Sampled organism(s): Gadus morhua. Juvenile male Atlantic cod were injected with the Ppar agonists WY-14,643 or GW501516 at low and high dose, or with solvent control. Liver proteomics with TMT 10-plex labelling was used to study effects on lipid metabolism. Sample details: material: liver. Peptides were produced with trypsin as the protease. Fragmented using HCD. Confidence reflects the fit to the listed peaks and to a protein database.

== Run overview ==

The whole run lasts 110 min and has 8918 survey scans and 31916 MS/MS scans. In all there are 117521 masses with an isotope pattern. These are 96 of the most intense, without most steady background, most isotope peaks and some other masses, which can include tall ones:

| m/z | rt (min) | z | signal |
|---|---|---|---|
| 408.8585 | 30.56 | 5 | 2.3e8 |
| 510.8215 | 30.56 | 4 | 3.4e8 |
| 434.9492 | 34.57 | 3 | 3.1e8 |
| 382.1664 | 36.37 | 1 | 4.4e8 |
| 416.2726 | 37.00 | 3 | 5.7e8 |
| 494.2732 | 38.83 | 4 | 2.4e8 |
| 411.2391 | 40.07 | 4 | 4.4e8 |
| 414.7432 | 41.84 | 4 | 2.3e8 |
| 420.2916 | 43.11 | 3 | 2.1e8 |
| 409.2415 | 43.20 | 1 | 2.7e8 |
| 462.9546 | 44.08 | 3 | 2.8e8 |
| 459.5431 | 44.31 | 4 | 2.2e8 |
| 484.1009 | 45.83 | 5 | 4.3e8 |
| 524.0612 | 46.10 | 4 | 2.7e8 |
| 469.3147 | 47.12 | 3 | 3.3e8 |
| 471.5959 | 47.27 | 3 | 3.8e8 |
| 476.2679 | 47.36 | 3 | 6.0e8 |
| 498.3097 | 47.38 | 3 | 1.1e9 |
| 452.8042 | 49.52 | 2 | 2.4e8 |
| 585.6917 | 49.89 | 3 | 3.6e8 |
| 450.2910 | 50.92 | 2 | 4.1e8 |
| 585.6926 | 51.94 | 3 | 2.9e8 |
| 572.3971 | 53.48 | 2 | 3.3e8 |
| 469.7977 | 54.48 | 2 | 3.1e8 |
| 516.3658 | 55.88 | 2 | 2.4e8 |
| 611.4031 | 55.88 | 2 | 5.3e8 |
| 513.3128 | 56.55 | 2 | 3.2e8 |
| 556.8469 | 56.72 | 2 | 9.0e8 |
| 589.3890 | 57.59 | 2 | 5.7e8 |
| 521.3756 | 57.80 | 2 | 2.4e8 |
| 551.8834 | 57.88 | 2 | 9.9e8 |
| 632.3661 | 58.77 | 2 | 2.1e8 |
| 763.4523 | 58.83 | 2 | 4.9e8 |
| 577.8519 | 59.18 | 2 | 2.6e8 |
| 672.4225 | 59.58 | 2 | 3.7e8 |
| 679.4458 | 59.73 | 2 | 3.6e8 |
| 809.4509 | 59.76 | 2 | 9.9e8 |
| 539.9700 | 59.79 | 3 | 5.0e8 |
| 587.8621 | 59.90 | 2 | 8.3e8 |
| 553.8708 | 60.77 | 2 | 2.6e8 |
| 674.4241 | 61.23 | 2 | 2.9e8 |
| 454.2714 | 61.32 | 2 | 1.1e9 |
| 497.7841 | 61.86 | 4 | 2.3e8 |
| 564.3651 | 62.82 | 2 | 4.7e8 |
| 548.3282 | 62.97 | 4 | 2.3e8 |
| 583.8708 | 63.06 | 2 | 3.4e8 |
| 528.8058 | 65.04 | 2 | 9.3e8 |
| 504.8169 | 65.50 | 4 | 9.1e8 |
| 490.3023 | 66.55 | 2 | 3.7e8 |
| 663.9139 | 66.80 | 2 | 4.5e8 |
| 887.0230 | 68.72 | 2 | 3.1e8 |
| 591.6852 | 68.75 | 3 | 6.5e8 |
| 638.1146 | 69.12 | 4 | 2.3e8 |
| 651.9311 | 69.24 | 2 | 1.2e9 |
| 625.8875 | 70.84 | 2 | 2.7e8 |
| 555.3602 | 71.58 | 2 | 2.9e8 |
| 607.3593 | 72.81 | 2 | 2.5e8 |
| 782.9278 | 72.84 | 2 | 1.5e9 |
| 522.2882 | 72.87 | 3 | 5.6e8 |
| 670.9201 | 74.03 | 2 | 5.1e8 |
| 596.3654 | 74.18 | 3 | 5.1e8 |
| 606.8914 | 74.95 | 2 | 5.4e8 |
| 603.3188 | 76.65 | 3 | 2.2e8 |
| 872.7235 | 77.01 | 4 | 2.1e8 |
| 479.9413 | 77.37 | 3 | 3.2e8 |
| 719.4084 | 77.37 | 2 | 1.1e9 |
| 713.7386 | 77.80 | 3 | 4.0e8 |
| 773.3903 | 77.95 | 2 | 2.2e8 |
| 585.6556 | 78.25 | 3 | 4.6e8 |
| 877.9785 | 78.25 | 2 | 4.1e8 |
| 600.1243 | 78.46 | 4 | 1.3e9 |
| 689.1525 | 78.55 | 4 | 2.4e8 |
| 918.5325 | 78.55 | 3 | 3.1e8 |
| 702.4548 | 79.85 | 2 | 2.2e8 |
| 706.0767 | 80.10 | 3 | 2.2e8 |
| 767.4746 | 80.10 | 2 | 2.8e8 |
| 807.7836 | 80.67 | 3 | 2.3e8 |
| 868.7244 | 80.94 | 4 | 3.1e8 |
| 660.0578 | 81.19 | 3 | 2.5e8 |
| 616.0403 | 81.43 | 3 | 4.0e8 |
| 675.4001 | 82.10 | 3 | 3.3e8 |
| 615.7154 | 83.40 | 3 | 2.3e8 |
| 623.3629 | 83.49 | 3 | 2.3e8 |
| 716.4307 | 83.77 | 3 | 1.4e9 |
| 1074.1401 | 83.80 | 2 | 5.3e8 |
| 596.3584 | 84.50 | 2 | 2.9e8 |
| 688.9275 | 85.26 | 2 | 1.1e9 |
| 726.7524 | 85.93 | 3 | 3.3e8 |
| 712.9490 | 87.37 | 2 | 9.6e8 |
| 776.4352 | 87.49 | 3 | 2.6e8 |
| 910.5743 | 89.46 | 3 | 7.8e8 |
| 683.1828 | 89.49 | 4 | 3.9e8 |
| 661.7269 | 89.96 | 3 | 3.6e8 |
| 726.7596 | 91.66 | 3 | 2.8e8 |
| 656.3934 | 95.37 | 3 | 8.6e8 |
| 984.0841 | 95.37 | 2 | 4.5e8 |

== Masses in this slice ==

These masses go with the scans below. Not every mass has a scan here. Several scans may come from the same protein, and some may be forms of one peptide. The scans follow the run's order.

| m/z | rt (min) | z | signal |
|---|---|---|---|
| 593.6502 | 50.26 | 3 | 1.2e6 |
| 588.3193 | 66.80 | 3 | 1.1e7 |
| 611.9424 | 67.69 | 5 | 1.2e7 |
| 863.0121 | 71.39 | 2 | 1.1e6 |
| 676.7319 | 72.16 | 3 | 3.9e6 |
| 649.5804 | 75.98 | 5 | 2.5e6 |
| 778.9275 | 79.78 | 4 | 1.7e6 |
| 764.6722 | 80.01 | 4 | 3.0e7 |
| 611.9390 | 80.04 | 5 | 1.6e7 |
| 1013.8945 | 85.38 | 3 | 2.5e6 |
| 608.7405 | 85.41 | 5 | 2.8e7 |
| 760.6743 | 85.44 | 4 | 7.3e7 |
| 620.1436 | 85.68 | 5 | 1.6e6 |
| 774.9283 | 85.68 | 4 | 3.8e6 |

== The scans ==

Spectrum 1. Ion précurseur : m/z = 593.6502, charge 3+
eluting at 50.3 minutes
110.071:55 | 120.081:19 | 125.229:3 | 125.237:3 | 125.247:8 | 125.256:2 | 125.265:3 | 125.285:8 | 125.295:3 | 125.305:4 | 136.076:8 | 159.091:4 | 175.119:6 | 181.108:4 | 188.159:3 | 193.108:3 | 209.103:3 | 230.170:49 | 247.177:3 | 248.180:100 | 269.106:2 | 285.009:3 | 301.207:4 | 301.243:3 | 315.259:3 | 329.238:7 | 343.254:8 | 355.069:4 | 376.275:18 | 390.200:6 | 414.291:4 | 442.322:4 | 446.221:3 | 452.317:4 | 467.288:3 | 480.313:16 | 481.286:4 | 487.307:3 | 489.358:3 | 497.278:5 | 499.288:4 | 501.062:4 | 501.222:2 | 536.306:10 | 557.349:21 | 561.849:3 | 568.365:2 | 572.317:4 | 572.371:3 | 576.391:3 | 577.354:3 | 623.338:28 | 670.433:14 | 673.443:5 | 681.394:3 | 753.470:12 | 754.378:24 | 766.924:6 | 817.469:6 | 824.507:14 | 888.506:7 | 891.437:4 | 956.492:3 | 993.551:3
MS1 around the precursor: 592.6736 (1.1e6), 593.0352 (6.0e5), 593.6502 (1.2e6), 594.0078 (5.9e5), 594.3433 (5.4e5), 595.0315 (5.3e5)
Sequence: [+229.1629]-VIDLM[+15.9949]AHMSC[+57.0215]K[+229.1629] [0.99]
Source protein: Glyceraldehyde-3-phosphate dehydrogenase (gapdh, Q8AWX8)
What each peak is:
immonium H: 110.071
cleaved tag: 230.170
a1: 301.243
b1: 329.238
y1: 376.275
b2: 442.322
y5++: 446.221
y2: 536.306
b3: 557.349
precursor-CH4SO+++: 572.317
y3: 623.338
b4: 670.433
b5-CH4SO: 753.470
y4: 754.378
b5: 817.469
b6-CH4SO: 824.507
b6: 888.506
y5: 891.437

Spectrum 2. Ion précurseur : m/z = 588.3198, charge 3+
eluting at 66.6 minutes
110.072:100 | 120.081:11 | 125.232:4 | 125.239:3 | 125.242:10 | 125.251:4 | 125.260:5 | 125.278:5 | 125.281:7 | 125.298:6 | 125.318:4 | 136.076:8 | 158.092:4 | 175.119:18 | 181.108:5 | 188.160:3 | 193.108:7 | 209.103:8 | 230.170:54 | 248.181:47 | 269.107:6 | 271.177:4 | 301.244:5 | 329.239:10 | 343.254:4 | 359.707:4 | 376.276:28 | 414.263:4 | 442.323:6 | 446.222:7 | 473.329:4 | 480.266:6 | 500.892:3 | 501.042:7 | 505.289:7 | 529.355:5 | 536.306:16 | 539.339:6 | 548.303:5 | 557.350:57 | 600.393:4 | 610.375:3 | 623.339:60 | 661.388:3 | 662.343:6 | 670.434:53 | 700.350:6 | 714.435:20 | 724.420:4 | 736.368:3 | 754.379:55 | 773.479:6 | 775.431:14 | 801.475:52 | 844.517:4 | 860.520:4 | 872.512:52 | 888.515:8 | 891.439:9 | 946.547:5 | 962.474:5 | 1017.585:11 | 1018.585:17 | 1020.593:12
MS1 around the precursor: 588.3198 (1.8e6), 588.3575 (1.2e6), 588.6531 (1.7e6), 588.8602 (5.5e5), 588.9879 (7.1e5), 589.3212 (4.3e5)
Compared with scan 1, the neutral mass is about 15.99 Da lighter. The peaks in common include scan 1's b3, b4, y1, y2, y3, y4, y5 and y5++. Moved by the same mass: that scan's b5 to 801.475, b6 to 872.512.
Sequence: [+229.1629]-VIDLMAHMSC[+57.0215]K[+229.1629] [0.99]
Source protein: Glyceraldehyde-3-phosphate dehydrogenase (gapdh, Q8AWX8)
What each peak is:
immonium H: 110.072
internal-AH-CO: 181.108
internal-AH: 209.103
cleaved tag: 230.170
internal-HM: 269.107
a1: 301.244
b1: 329.239
y1: 376.276
b2: 442.323
y5++: 446.222
b7++: 505.289
a3: 529.355
y2: 536.306
b3-H2O: 539.339
b3: 557.350
y3: 623.339
b4: 670.434
y4-H2O: 736.368
y4: 754.379
a5: 773.479
b5: 801.475
a6: 844.517
b6: 872.512
y5: 891.439
y6: 962.474
Probably mixed in: [+229.1629]-GFGGIGGILR (2+, m/z 588.36): y1 175.119, b4 548.303, b5 661.388, b7 775.431, b8 888.515

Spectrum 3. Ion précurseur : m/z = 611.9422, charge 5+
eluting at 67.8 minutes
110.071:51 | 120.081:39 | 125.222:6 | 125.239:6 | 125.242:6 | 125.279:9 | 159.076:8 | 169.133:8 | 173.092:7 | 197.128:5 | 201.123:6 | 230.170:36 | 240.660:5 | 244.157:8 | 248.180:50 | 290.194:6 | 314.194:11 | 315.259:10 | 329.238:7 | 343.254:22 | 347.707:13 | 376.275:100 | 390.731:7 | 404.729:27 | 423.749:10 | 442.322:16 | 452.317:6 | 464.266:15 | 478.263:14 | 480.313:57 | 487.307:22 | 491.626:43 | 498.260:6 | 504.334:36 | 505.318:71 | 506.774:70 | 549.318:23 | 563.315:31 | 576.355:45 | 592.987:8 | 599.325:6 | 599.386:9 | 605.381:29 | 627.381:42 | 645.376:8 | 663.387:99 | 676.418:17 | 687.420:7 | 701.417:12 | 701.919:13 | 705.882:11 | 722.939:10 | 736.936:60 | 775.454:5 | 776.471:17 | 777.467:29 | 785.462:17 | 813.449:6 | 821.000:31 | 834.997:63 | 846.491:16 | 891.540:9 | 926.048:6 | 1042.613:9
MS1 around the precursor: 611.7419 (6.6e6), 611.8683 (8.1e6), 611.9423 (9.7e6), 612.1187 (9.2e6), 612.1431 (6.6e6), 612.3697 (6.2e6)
Sequence: [+229.1629]-VIHDNFGIVEGLM[+15.9949]STVHAITATQK[+229.1629] [0.90]
Source protein: Glyceraldehyde-3-phosphate dehydrogenase (gapdh, Q8AWX8)
What each peak is:
immonium H: 110.071
immonium F: 120.081
cleaved tag: 230.170
y2-NH3++: 244.157
b3++: 290.194
b1: 329.238
b4++: 347.707
y1: 376.275
b5++: 404.729
b2: 442.322
b6++: 478.263
y2-NH3: 487.307
b7-NH3++: 498.260
y2: 504.334
b7++: 506.774
b8++: 563.315
y3: 605.381
y4: 676.418
b11++: 705.882
y5: 777.467

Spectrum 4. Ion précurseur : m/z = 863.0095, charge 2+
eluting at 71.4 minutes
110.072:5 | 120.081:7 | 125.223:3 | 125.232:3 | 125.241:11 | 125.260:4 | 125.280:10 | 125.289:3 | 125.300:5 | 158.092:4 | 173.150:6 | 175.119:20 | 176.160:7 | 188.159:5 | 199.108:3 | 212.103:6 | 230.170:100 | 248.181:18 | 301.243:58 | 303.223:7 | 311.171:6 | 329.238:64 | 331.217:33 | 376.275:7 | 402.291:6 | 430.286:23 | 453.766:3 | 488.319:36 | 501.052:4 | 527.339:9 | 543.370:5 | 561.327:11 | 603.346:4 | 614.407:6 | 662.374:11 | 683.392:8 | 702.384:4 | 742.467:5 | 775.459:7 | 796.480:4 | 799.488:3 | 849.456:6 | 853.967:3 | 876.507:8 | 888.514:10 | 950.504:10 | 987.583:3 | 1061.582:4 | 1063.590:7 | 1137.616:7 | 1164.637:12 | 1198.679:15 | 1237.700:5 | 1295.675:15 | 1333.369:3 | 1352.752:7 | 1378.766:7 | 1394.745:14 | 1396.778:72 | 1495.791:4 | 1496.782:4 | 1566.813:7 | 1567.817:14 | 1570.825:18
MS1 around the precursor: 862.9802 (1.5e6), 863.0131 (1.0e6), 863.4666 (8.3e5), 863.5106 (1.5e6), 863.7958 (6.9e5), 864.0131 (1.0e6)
Sequence: [+229.1629]-VPTPNVSVVDLTVR [0.99]
Source protein: Glyceraldehyde-3-phosphate dehydrogenase (gapdh, Q8AWX8)
What each peak is:
y1-NH3: 158.092
y1: 175.119
cleaved tag: 230.170
a1: 301.243
internal-PNV: 311.171
b1: 329.238
y4: 488.319
b3: 527.339
y5: 603.346
y8: 888.514
y9: 987.583
y11: 1198.679
b10: 1237.700
y13-H2O: 1378.766
y13: 1396.778

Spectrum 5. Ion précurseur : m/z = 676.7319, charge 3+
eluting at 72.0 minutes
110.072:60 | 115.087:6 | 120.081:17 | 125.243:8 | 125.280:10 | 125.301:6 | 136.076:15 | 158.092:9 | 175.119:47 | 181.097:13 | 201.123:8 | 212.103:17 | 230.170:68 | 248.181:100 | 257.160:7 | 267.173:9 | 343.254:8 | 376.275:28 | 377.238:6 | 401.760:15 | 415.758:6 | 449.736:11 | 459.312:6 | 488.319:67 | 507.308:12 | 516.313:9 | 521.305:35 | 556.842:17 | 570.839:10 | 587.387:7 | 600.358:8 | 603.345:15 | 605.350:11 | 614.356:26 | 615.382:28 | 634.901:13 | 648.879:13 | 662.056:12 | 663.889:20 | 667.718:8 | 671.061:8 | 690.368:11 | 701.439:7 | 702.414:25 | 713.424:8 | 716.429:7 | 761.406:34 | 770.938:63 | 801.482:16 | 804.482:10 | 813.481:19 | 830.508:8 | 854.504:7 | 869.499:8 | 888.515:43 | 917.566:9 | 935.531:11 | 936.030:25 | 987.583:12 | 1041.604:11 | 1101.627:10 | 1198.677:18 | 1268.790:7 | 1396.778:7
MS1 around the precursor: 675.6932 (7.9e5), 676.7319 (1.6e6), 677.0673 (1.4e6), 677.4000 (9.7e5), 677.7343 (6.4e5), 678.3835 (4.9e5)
Against scan 4, this peptide measures about 303.17 Da heavier. Shared peaks include scan 4's y1, y4, y5, y8, y9, y11 and y13. Moved by the same mass: scan 4's b3 to 830.508 (b5 here).
Sequence: [+229.1629]-FRVPTPNVSVVDLTVR [0.99]
Source protein: Glyceraldehyde-3-phosphate dehydrogenase (gapdh, Q8AWX8)
What each peak is:
immonium F: 120.081
y1-NH3: 158.092
y1: 175.119
internal-TV: 201.123
internal-PN: 212.103
cleaved tag: 230.170
y2-NH3: 257.160
b2++: 267.173
b1: 377.238
b5++: 415.758
y4: 488.319
b2-NH3: 516.313
b7++: 521.305
b8++: 570.839
y5: 603.345
b9-H2O++: 605.350
b9++: 614.356
b3-NH3: 615.382
b10++: 663.889
precursor-NH3+++: 671.061
y6: 702.414
b11++: 713.424
b12++: 770.938
y7: 801.482
b5-NH3: 813.481
b5: 830.508
y8: 888.515
y9: 987.583
b7: 1041.604
y10: 1101.627
y11: 1198.677
y13: 1396.778

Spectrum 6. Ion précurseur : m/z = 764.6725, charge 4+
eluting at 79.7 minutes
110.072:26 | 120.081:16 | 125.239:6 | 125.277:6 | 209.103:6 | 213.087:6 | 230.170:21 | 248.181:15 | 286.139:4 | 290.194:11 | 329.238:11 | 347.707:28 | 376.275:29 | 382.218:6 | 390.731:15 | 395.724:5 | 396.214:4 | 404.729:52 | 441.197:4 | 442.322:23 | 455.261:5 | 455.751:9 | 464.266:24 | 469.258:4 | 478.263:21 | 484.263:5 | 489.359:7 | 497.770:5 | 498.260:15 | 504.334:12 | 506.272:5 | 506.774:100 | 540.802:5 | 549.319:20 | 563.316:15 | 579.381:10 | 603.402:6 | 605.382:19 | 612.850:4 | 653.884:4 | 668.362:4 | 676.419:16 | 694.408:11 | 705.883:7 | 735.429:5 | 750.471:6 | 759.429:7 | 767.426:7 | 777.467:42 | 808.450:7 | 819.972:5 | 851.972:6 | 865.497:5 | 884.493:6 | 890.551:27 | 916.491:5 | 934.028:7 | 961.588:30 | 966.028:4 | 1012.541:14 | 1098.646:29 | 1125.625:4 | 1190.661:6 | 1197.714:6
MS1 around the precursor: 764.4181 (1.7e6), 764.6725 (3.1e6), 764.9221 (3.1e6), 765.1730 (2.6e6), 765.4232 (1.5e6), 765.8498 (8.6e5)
Same neutral mass as scan 3, at another charge, but 12 min later. Recurring here: that scan's b7++, b8++, b11++, y1, y2, y3, y4 and y5.
Sequence: [+229.1629]-VIHDNFGIVEGLM[+15.9949]STVHAITATQK[+229.1629] [0.99]
Source protein: Glyceraldehyde-3-phosphate dehydrogenase (gapdh, Q8AWX8)
What each peak is:
immonium H: 110.072
immonium F: 120.081
internal-HA: 209.103
cleaved tag: 230.170
internal-VEG: 286.139
b3++: 290.194
b1: 329.238
b4++: 347.707
y1: 376.275
b5-H2O++: 395.724
b5-NH3++: 396.214
b5++: 404.729
b2: 442.322
b6-H2O++: 469.258
b6++: 478.263
b7-H2O++: 497.770
b7-NH3++: 498.260
y2: 504.334
b7++: 506.774
b8++: 563.316
b3: 579.381
y3: 605.382
b9++: 612.850
b10-H2O++: 668.362
y4: 676.419
b4: 694.408
b11++: 705.883
y5: 777.467
b5: 808.450
y14-CH4SO++: 819.972
y14++: 851.972
y15-CH4SO++: 884.493
y6: 890.551
y15++: 916.491
y16-CH4SO++: 934.028
y7: 961.588
y16++: 966.028
b7: 1012.541
y8: 1098.646
b8: 1125.625
y9: 1197.714

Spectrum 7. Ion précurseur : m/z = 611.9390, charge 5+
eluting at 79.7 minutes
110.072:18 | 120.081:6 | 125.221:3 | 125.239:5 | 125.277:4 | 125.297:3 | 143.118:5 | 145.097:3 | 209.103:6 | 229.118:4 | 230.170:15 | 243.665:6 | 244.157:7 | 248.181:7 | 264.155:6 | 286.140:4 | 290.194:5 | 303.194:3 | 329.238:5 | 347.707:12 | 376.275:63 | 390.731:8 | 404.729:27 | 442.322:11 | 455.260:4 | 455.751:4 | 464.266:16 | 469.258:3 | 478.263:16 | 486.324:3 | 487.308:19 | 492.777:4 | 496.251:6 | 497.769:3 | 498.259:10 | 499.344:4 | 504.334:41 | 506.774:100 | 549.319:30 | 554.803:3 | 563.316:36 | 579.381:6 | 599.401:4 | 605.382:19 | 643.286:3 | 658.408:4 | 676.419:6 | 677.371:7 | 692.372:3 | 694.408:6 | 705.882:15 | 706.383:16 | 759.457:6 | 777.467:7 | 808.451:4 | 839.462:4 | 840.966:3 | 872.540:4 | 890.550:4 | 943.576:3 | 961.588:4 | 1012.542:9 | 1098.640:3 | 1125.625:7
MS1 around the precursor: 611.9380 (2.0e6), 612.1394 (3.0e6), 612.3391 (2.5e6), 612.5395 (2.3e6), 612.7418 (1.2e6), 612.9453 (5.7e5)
Same neutral mass as scan 6, at another charge and at about the same time. Shared peaks include scan 6's y1, y2, y3, y4, y5, y6, y7 and y8.
Sequence: [+229.1629]-VIHDNFGIVEGLM[+15.9949]STVHAITATQK[+229.1629] [0.99]
Source protein: Glyceraldehyde-3-phosphate dehydrogenase (gapdh, Q8AWX8)
What each peak is:
immonium H: 110.072
immonium F: 120.081
internal-HA: 209.103
internal-VE: 229.118
cleaved tag: 230.170
y2-NH3++: 244.157
internal-VEG: 286.140
b3++: 290.194
y3++: 303.194
b1: 329.238
b4++: 347.707
y1: 376.275
b5++: 404.729
b2: 442.322
b6-H2O++: 469.258
b6++: 478.263
y2-H2O: 486.324
y2-NH3: 487.308
b7-H2O++: 497.769
b7-NH3++: 498.259
y2: 504.334
b7++: 506.774
b8-NH3++: 554.803
b8++: 563.316
b3: 579.381
y3: 605.382
y4-H2O: 658.408
y4: 676.419
b10++: 677.371
b4: 694.408
b11++: 705.882
b11++ M+1: 706.383
y5-H2O: 759.457
y5: 777.467
b5: 808.451
y6-H2O: 872.540
y6: 890.550
y7-H2O: 943.576
y7: 961.588
b7: 1012.542
y8: 1098.640
b8: 1125.625

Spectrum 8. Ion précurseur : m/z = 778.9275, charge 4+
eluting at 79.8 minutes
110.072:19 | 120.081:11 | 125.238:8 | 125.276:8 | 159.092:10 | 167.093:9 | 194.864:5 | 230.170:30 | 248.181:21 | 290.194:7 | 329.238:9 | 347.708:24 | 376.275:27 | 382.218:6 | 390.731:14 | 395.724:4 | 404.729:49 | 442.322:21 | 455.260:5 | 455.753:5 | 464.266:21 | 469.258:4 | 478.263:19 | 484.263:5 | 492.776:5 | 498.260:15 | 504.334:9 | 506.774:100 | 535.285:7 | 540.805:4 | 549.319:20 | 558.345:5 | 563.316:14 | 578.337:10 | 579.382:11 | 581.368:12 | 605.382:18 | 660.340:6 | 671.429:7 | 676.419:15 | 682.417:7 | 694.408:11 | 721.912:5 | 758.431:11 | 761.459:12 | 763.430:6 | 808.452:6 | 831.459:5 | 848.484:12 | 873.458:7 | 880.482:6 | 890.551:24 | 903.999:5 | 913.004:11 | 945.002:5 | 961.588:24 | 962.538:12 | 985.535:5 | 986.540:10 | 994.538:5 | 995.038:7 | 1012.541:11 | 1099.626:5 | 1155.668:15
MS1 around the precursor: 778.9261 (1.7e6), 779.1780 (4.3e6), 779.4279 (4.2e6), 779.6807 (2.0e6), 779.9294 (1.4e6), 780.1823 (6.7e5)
Against scan 3, the neutral mass is about 57.01 Da heavier. Shared peaks include that scan's b5++, b6++, b7++, b8++, y1, y2, y3 and y4.
Sequence: [+229.1629]-VIHDNFGIVEGLM[+15.9949]STVH[+57.0215]AITATQK[+229.1629] [0.90]
Source protein: Glyceraldehyde-3-phosphate dehydrogenase (gapdh, Q8AWX8)
What each peak is:
immonium H: 110.072
immonium F: 120.081
cleaved tag: 230.170
b3++: 290.194
b1: 329.238
b4++: 347.708
y1: 376.275
b5-H2O++: 395.724
b5++: 404.729
b2: 442.322
b6-H2O++: 469.258
b6++: 478.263
b7-NH3++: 498.260
y2: 504.334
b7++: 506.774
b8++: 563.316
y8++: 578.337
b3: 579.382
y3: 605.382
y4: 676.419
b4: 694.408
y11++: 721.912
b5: 808.452
y14-CH4SO++: 848.484
y14++: 880.482
y6: 890.551
y15-CH4SO++: 913.004
y15++: 945.002
y7: 961.588
y16-CH4SO++: 962.538
y16-H2O++: 985.535
y16++: 994.538
y16++ M+1: 995.038
b7: 1012.541
y8: 1155.668

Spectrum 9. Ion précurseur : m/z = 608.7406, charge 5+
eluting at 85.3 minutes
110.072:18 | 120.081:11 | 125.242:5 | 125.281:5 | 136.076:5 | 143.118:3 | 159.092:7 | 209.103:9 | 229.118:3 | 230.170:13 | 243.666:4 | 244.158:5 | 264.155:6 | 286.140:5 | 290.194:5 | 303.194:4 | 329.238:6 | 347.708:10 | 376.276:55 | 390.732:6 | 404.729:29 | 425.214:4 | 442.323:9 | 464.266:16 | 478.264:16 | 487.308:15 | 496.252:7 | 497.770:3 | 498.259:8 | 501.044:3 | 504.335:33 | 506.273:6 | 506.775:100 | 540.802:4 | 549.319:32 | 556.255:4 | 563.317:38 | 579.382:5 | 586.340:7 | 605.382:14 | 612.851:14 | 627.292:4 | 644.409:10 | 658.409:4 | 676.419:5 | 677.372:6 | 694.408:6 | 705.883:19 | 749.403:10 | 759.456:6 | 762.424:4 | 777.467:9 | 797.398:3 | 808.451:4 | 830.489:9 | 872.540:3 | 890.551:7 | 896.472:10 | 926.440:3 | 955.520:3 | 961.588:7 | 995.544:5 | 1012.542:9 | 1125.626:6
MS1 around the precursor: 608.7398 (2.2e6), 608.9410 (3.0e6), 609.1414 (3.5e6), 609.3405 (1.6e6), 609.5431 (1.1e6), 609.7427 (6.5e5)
Against scan 7, the neutral mass is about 15.99 Da lighter. Recurring here: that scan's y1, y2, y3, y3++, y4, y5, y6 and y7.
Sequence: [+229.1629]-VIHDNFGIVEGLMSTVHAITATQK[+229.1629] [0.99]
Source protein: Glyceraldehyde-3-phosphate dehydrogenase (gapdh, Q8AWX8)
What each peak is:
immonium H: 110.072
immonium F: 120.081
internal-HA: 209.103
internal-VE: 229.118
cleaved tag: 230.170
y2-NH3++: 244.158
internal-VEG: 286.140
b3++: 290.194
y3++: 303.194
b1: 329.238
b4++: 347.708
y1: 376.276
b5++: 404.729
internal-STVH: 425.214
b2: 442.323
b6++: 478.264
y2-NH3: 487.308
b7-H2O++: 497.770
b7-NH3++: 498.259
y2: 504.335
b7++: 506.775
b8++: 563.317
b3: 579.382
y3: 605.382
b9++: 612.851
y4-H2O: 658.409
y4: 676.419
b10++: 677.372
b4: 694.408
b11++: 705.883
y5-H2O: 759.456
b12++: 762.424
y5: 777.467
b5: 808.451
y6-H2O: 872.540
y6: 890.551
b6: 955.520
y7: 961.588
b7: 1012.542
b8: 1125.626

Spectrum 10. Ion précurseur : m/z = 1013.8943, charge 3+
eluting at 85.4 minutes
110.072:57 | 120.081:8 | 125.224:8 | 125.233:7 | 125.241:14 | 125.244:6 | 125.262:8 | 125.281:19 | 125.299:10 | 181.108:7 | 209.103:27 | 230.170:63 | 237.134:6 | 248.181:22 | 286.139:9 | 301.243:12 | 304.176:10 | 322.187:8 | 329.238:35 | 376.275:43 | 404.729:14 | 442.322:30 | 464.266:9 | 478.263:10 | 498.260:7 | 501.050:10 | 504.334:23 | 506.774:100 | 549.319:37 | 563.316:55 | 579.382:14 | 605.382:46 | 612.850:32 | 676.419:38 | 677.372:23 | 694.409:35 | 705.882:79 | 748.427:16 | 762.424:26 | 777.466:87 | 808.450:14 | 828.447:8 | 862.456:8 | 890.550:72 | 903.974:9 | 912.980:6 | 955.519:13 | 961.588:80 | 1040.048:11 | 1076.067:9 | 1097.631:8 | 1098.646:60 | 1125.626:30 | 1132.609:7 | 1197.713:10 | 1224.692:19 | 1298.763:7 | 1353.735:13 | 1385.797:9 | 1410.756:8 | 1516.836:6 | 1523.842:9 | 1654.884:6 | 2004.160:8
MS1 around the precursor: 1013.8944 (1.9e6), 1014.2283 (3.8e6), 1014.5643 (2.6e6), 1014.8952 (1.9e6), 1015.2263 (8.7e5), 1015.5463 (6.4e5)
Same neutral mass as scan 9, at another charge and at about the same time. The peaks in common include that scan's b12++, y1, y2, y3, y4, y5, y6 and y7.
Sequence: [+229.1629]-VIHDNFGIVEGLMSTVHAITATQK[+229.1629] [0.99]
Source protein: Glyceraldehyde-3-phosphate dehydrogenase (gapdh, Q8AWX8)
What each peak is:
immonium H: 110.072
immonium F: 120.081
internal-HA-CO: 181.108
internal-HA: 209.103
cleaved tag: 230.170
internal-VH: 237.134
internal-VEG: 286.139
a1: 301.243
internal-HAI: 322.187
b1: 329.238
y1: 376.275
b5++: 404.729
b2: 442.322
b6++: 478.263
b7-NH3++: 498.260
y2: 504.334
b7++: 506.774
b8++: 563.316
b3: 579.382
y3: 605.382
b9++: 612.850
y4: 676.419
b10++: 677.372
b4: 694.409
b11++: 705.882
b12++: 762.424
y5: 777.466
b5: 808.450
b14-H2O++: 862.456
y6: 890.550
b15-H2O++: 912.980
b6: 955.519
y7: 961.588
b17++: 1040.048
a8: 1097.631
y8: 1098.646
b8: 1125.626
y9: 1197.713
b9: 1224.692
y10: 1298.763
b10: 1353.735
y11: 1385.797
b11: 1410.756
y12: 1516.836
b12: 1523.842
b13: 1654.884

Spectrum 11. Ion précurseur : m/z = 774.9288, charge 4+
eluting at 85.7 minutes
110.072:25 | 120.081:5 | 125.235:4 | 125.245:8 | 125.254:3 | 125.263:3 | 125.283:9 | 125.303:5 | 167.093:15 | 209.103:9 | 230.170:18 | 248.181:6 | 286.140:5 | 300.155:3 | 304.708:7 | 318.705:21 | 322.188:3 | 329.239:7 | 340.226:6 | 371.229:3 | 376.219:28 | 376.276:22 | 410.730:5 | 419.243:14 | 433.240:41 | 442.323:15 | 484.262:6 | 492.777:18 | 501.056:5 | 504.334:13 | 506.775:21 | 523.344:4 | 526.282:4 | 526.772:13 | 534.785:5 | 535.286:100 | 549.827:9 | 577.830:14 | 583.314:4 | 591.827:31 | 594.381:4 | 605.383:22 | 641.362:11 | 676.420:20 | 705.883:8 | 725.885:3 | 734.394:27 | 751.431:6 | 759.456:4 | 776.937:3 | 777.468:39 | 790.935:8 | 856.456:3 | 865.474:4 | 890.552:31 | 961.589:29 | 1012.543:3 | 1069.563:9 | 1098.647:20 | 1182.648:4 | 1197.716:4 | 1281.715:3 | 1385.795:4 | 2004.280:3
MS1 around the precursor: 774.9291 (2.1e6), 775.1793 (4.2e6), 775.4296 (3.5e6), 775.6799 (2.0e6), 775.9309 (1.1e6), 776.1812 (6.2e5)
Compared with scan 9, the neutral mass is about 57.02 Da heavier. Shared peaks include scan 9's b2, y1, y2, y3, y4, y5, y6 and y7. Moved by the same mass, divided by the ion's charge: that scan's b3++ to 318.705, b4 to 751.431, b4++ to 376.219, b5 to 865.474, b5++ to 433.240.
Sequence: [+229.1629]-VIH[+57.0215]DNFGIVEGLMSTVHAITATQK[+229.1629] [0.90]
Source protein: Glyceraldehyde-3-phosphate dehydrogenase (gapdh, Q8AWX8)
What each peak is:
immonium H: 110.072
immonium F: 120.081
internal-HA: 209.103
cleaved tag: 230.170
internal-VEG: 286.140
internal-EGL: 300.155
b3++: 318.705
internal-HAI: 322.188
b1: 329.239
b4++: 376.219
y1: 376.276
b5++: 433.240
b2: 442.323
y2: 504.334
b6++: 506.775
b7-H2O++: 526.282
b7-NH3++: 526.772
b7++: 535.286
y8++: 549.827
b8-NH3++: 583.314
b8++: 591.827
y3: 605.383
b9++: 641.362
y4: 676.420
b10++: 705.883
b11-NH3++: 725.885
b11++: 734.394
b4: 751.431
y5-H2O: 759.456
y5: 777.468
b12++: 790.935
b13++: 856.456
b5: 865.474
y6: 890.552
y7: 961.589
b6: 1012.543
b7: 1069.563
y8: 1098.647
b8: 1182.648
y9: 1197.716
b9: 1281.715
y11: 1385.795

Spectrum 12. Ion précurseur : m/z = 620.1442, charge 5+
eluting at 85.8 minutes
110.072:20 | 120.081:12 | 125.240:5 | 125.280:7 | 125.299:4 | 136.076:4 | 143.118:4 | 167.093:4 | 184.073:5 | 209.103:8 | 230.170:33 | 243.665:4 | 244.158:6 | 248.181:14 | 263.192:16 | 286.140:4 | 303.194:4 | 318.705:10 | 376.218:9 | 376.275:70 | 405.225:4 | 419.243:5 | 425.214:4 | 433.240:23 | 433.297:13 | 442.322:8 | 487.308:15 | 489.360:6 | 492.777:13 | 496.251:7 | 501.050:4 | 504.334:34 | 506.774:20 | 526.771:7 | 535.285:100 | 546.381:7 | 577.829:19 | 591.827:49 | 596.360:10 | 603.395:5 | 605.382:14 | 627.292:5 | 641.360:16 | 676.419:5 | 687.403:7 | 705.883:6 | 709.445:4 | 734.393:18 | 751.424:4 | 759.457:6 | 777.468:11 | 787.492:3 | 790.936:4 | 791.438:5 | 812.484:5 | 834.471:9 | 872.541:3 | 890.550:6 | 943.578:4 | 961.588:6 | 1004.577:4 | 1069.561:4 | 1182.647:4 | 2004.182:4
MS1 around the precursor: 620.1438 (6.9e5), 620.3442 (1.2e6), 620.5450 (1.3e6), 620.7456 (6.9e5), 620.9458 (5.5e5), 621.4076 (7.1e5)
The same neutral mass as scan 11, at another charge and at about the same time. Recurring here: that scan's b12++, y1, y2, y3, y4, y5, y6 and y7.
Sequence: [+229.1629]-VIH[+57.0215]DNFGIVEGLMSTVHAITATQK[+229.1629] [0.90]
Source protein: Glyceraldehyde-3-phosphate dehydrogenase (gapdh, Q8AWX8)
What each peak is:
immonium H: 110.072
immonium F: 120.081
internal-HA: 209.103
cleaved tag: 230.170
y2-NH3++: 244.158
internal-VEG: 286.140
y3++: 303.194
b3++: 318.705
b4++: 376.218
y1: 376.275
internal-STVH: 425.214
b5++: 433.240
b2: 442.322
y2-NH3: 487.308
y2: 504.334
b6++: 506.774
b7-NH3++: 526.771
b7++: 535.285
b8++: 591.827
y3: 605.382
b9++: 641.360
y4: 676.419
b10++: 705.883
b11++: 734.393
b4: 751.424
y5-H2O: 759.457
y5: 777.468
b12++: 790.936
b12++ M+1: 791.438
y6-H2O: 872.541
y6: 890.550
y7-H2O: 943.578
y7: 961.588
b7: 1069.561
b8: 1182.647

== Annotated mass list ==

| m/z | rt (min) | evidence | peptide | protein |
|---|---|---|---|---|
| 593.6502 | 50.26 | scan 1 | [+229.1629]-VIDLM[+15.9949]AHMSC[+57.0215]K[+229.1629] | gapdh |
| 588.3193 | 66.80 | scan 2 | [+229.1629]-VIDLMAHMSC[+57.0215]K[+229.1629] | gapdh |
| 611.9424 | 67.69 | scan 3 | [+229.1629]-VIHDNFGIVEGLM[+15.9949]STVHAITATQK[+229.1629] | gapdh |
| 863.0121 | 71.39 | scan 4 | [+229.1629]-VPTPNVSVVDLTVR | gapdh |
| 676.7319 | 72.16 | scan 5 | [+229.1629]-FRVPTPNVSVVDLTVR | gapdh |
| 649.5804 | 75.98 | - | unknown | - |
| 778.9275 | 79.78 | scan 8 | [+229.1629]-VIHDNFGIVEGLM[+15.9949]STVH[+57.0215]AITATQK[+229.1629] | gapdh |
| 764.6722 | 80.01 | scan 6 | [+229.1629]-VIHDNFGIVEGLM[+15.9949]STVHAITATQK[+229.1629] | gapdh |
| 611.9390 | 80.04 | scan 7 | [+229.1629]-VIHDNFGIVEGLM[+15.9949]STVHAITATQK[+229.1629] | gapdh |
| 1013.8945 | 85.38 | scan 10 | [+229.1629]-VIHDNFGIVEGLMSTVHAITATQK[+229.1629] | gapdh |
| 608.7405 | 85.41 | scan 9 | [+229.1629]-VIHDNFGIVEGLMSTVHAITATQK[+229.1629] | gapdh |
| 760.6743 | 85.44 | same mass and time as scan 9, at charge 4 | [+229.1629]-VIHDNFGIVEGLMSTVHAITATQK[+229.1629] | gapdh |
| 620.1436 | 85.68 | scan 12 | [+229.1629]-VIH[+57.0215]DNFGIVEGLMSTVHAITATQK[+229.1629] | gapdh |
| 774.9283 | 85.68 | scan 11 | [+229.1629]-VIH[+57.0215]DNFGIVEGLMSTVHAITATQK[+229.1629] | gapdh |

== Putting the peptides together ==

- Scans 1, 2, 3, 4, 5, 6, 7, 8, 9, 10, 11 and 12: 4 peptides of Glyceraldehyde-3-phosphate dehydrogenase (gapdh, Q8AWX8). These scans cover residues 161-184, 231-246 and 322-332 of its 333 residues.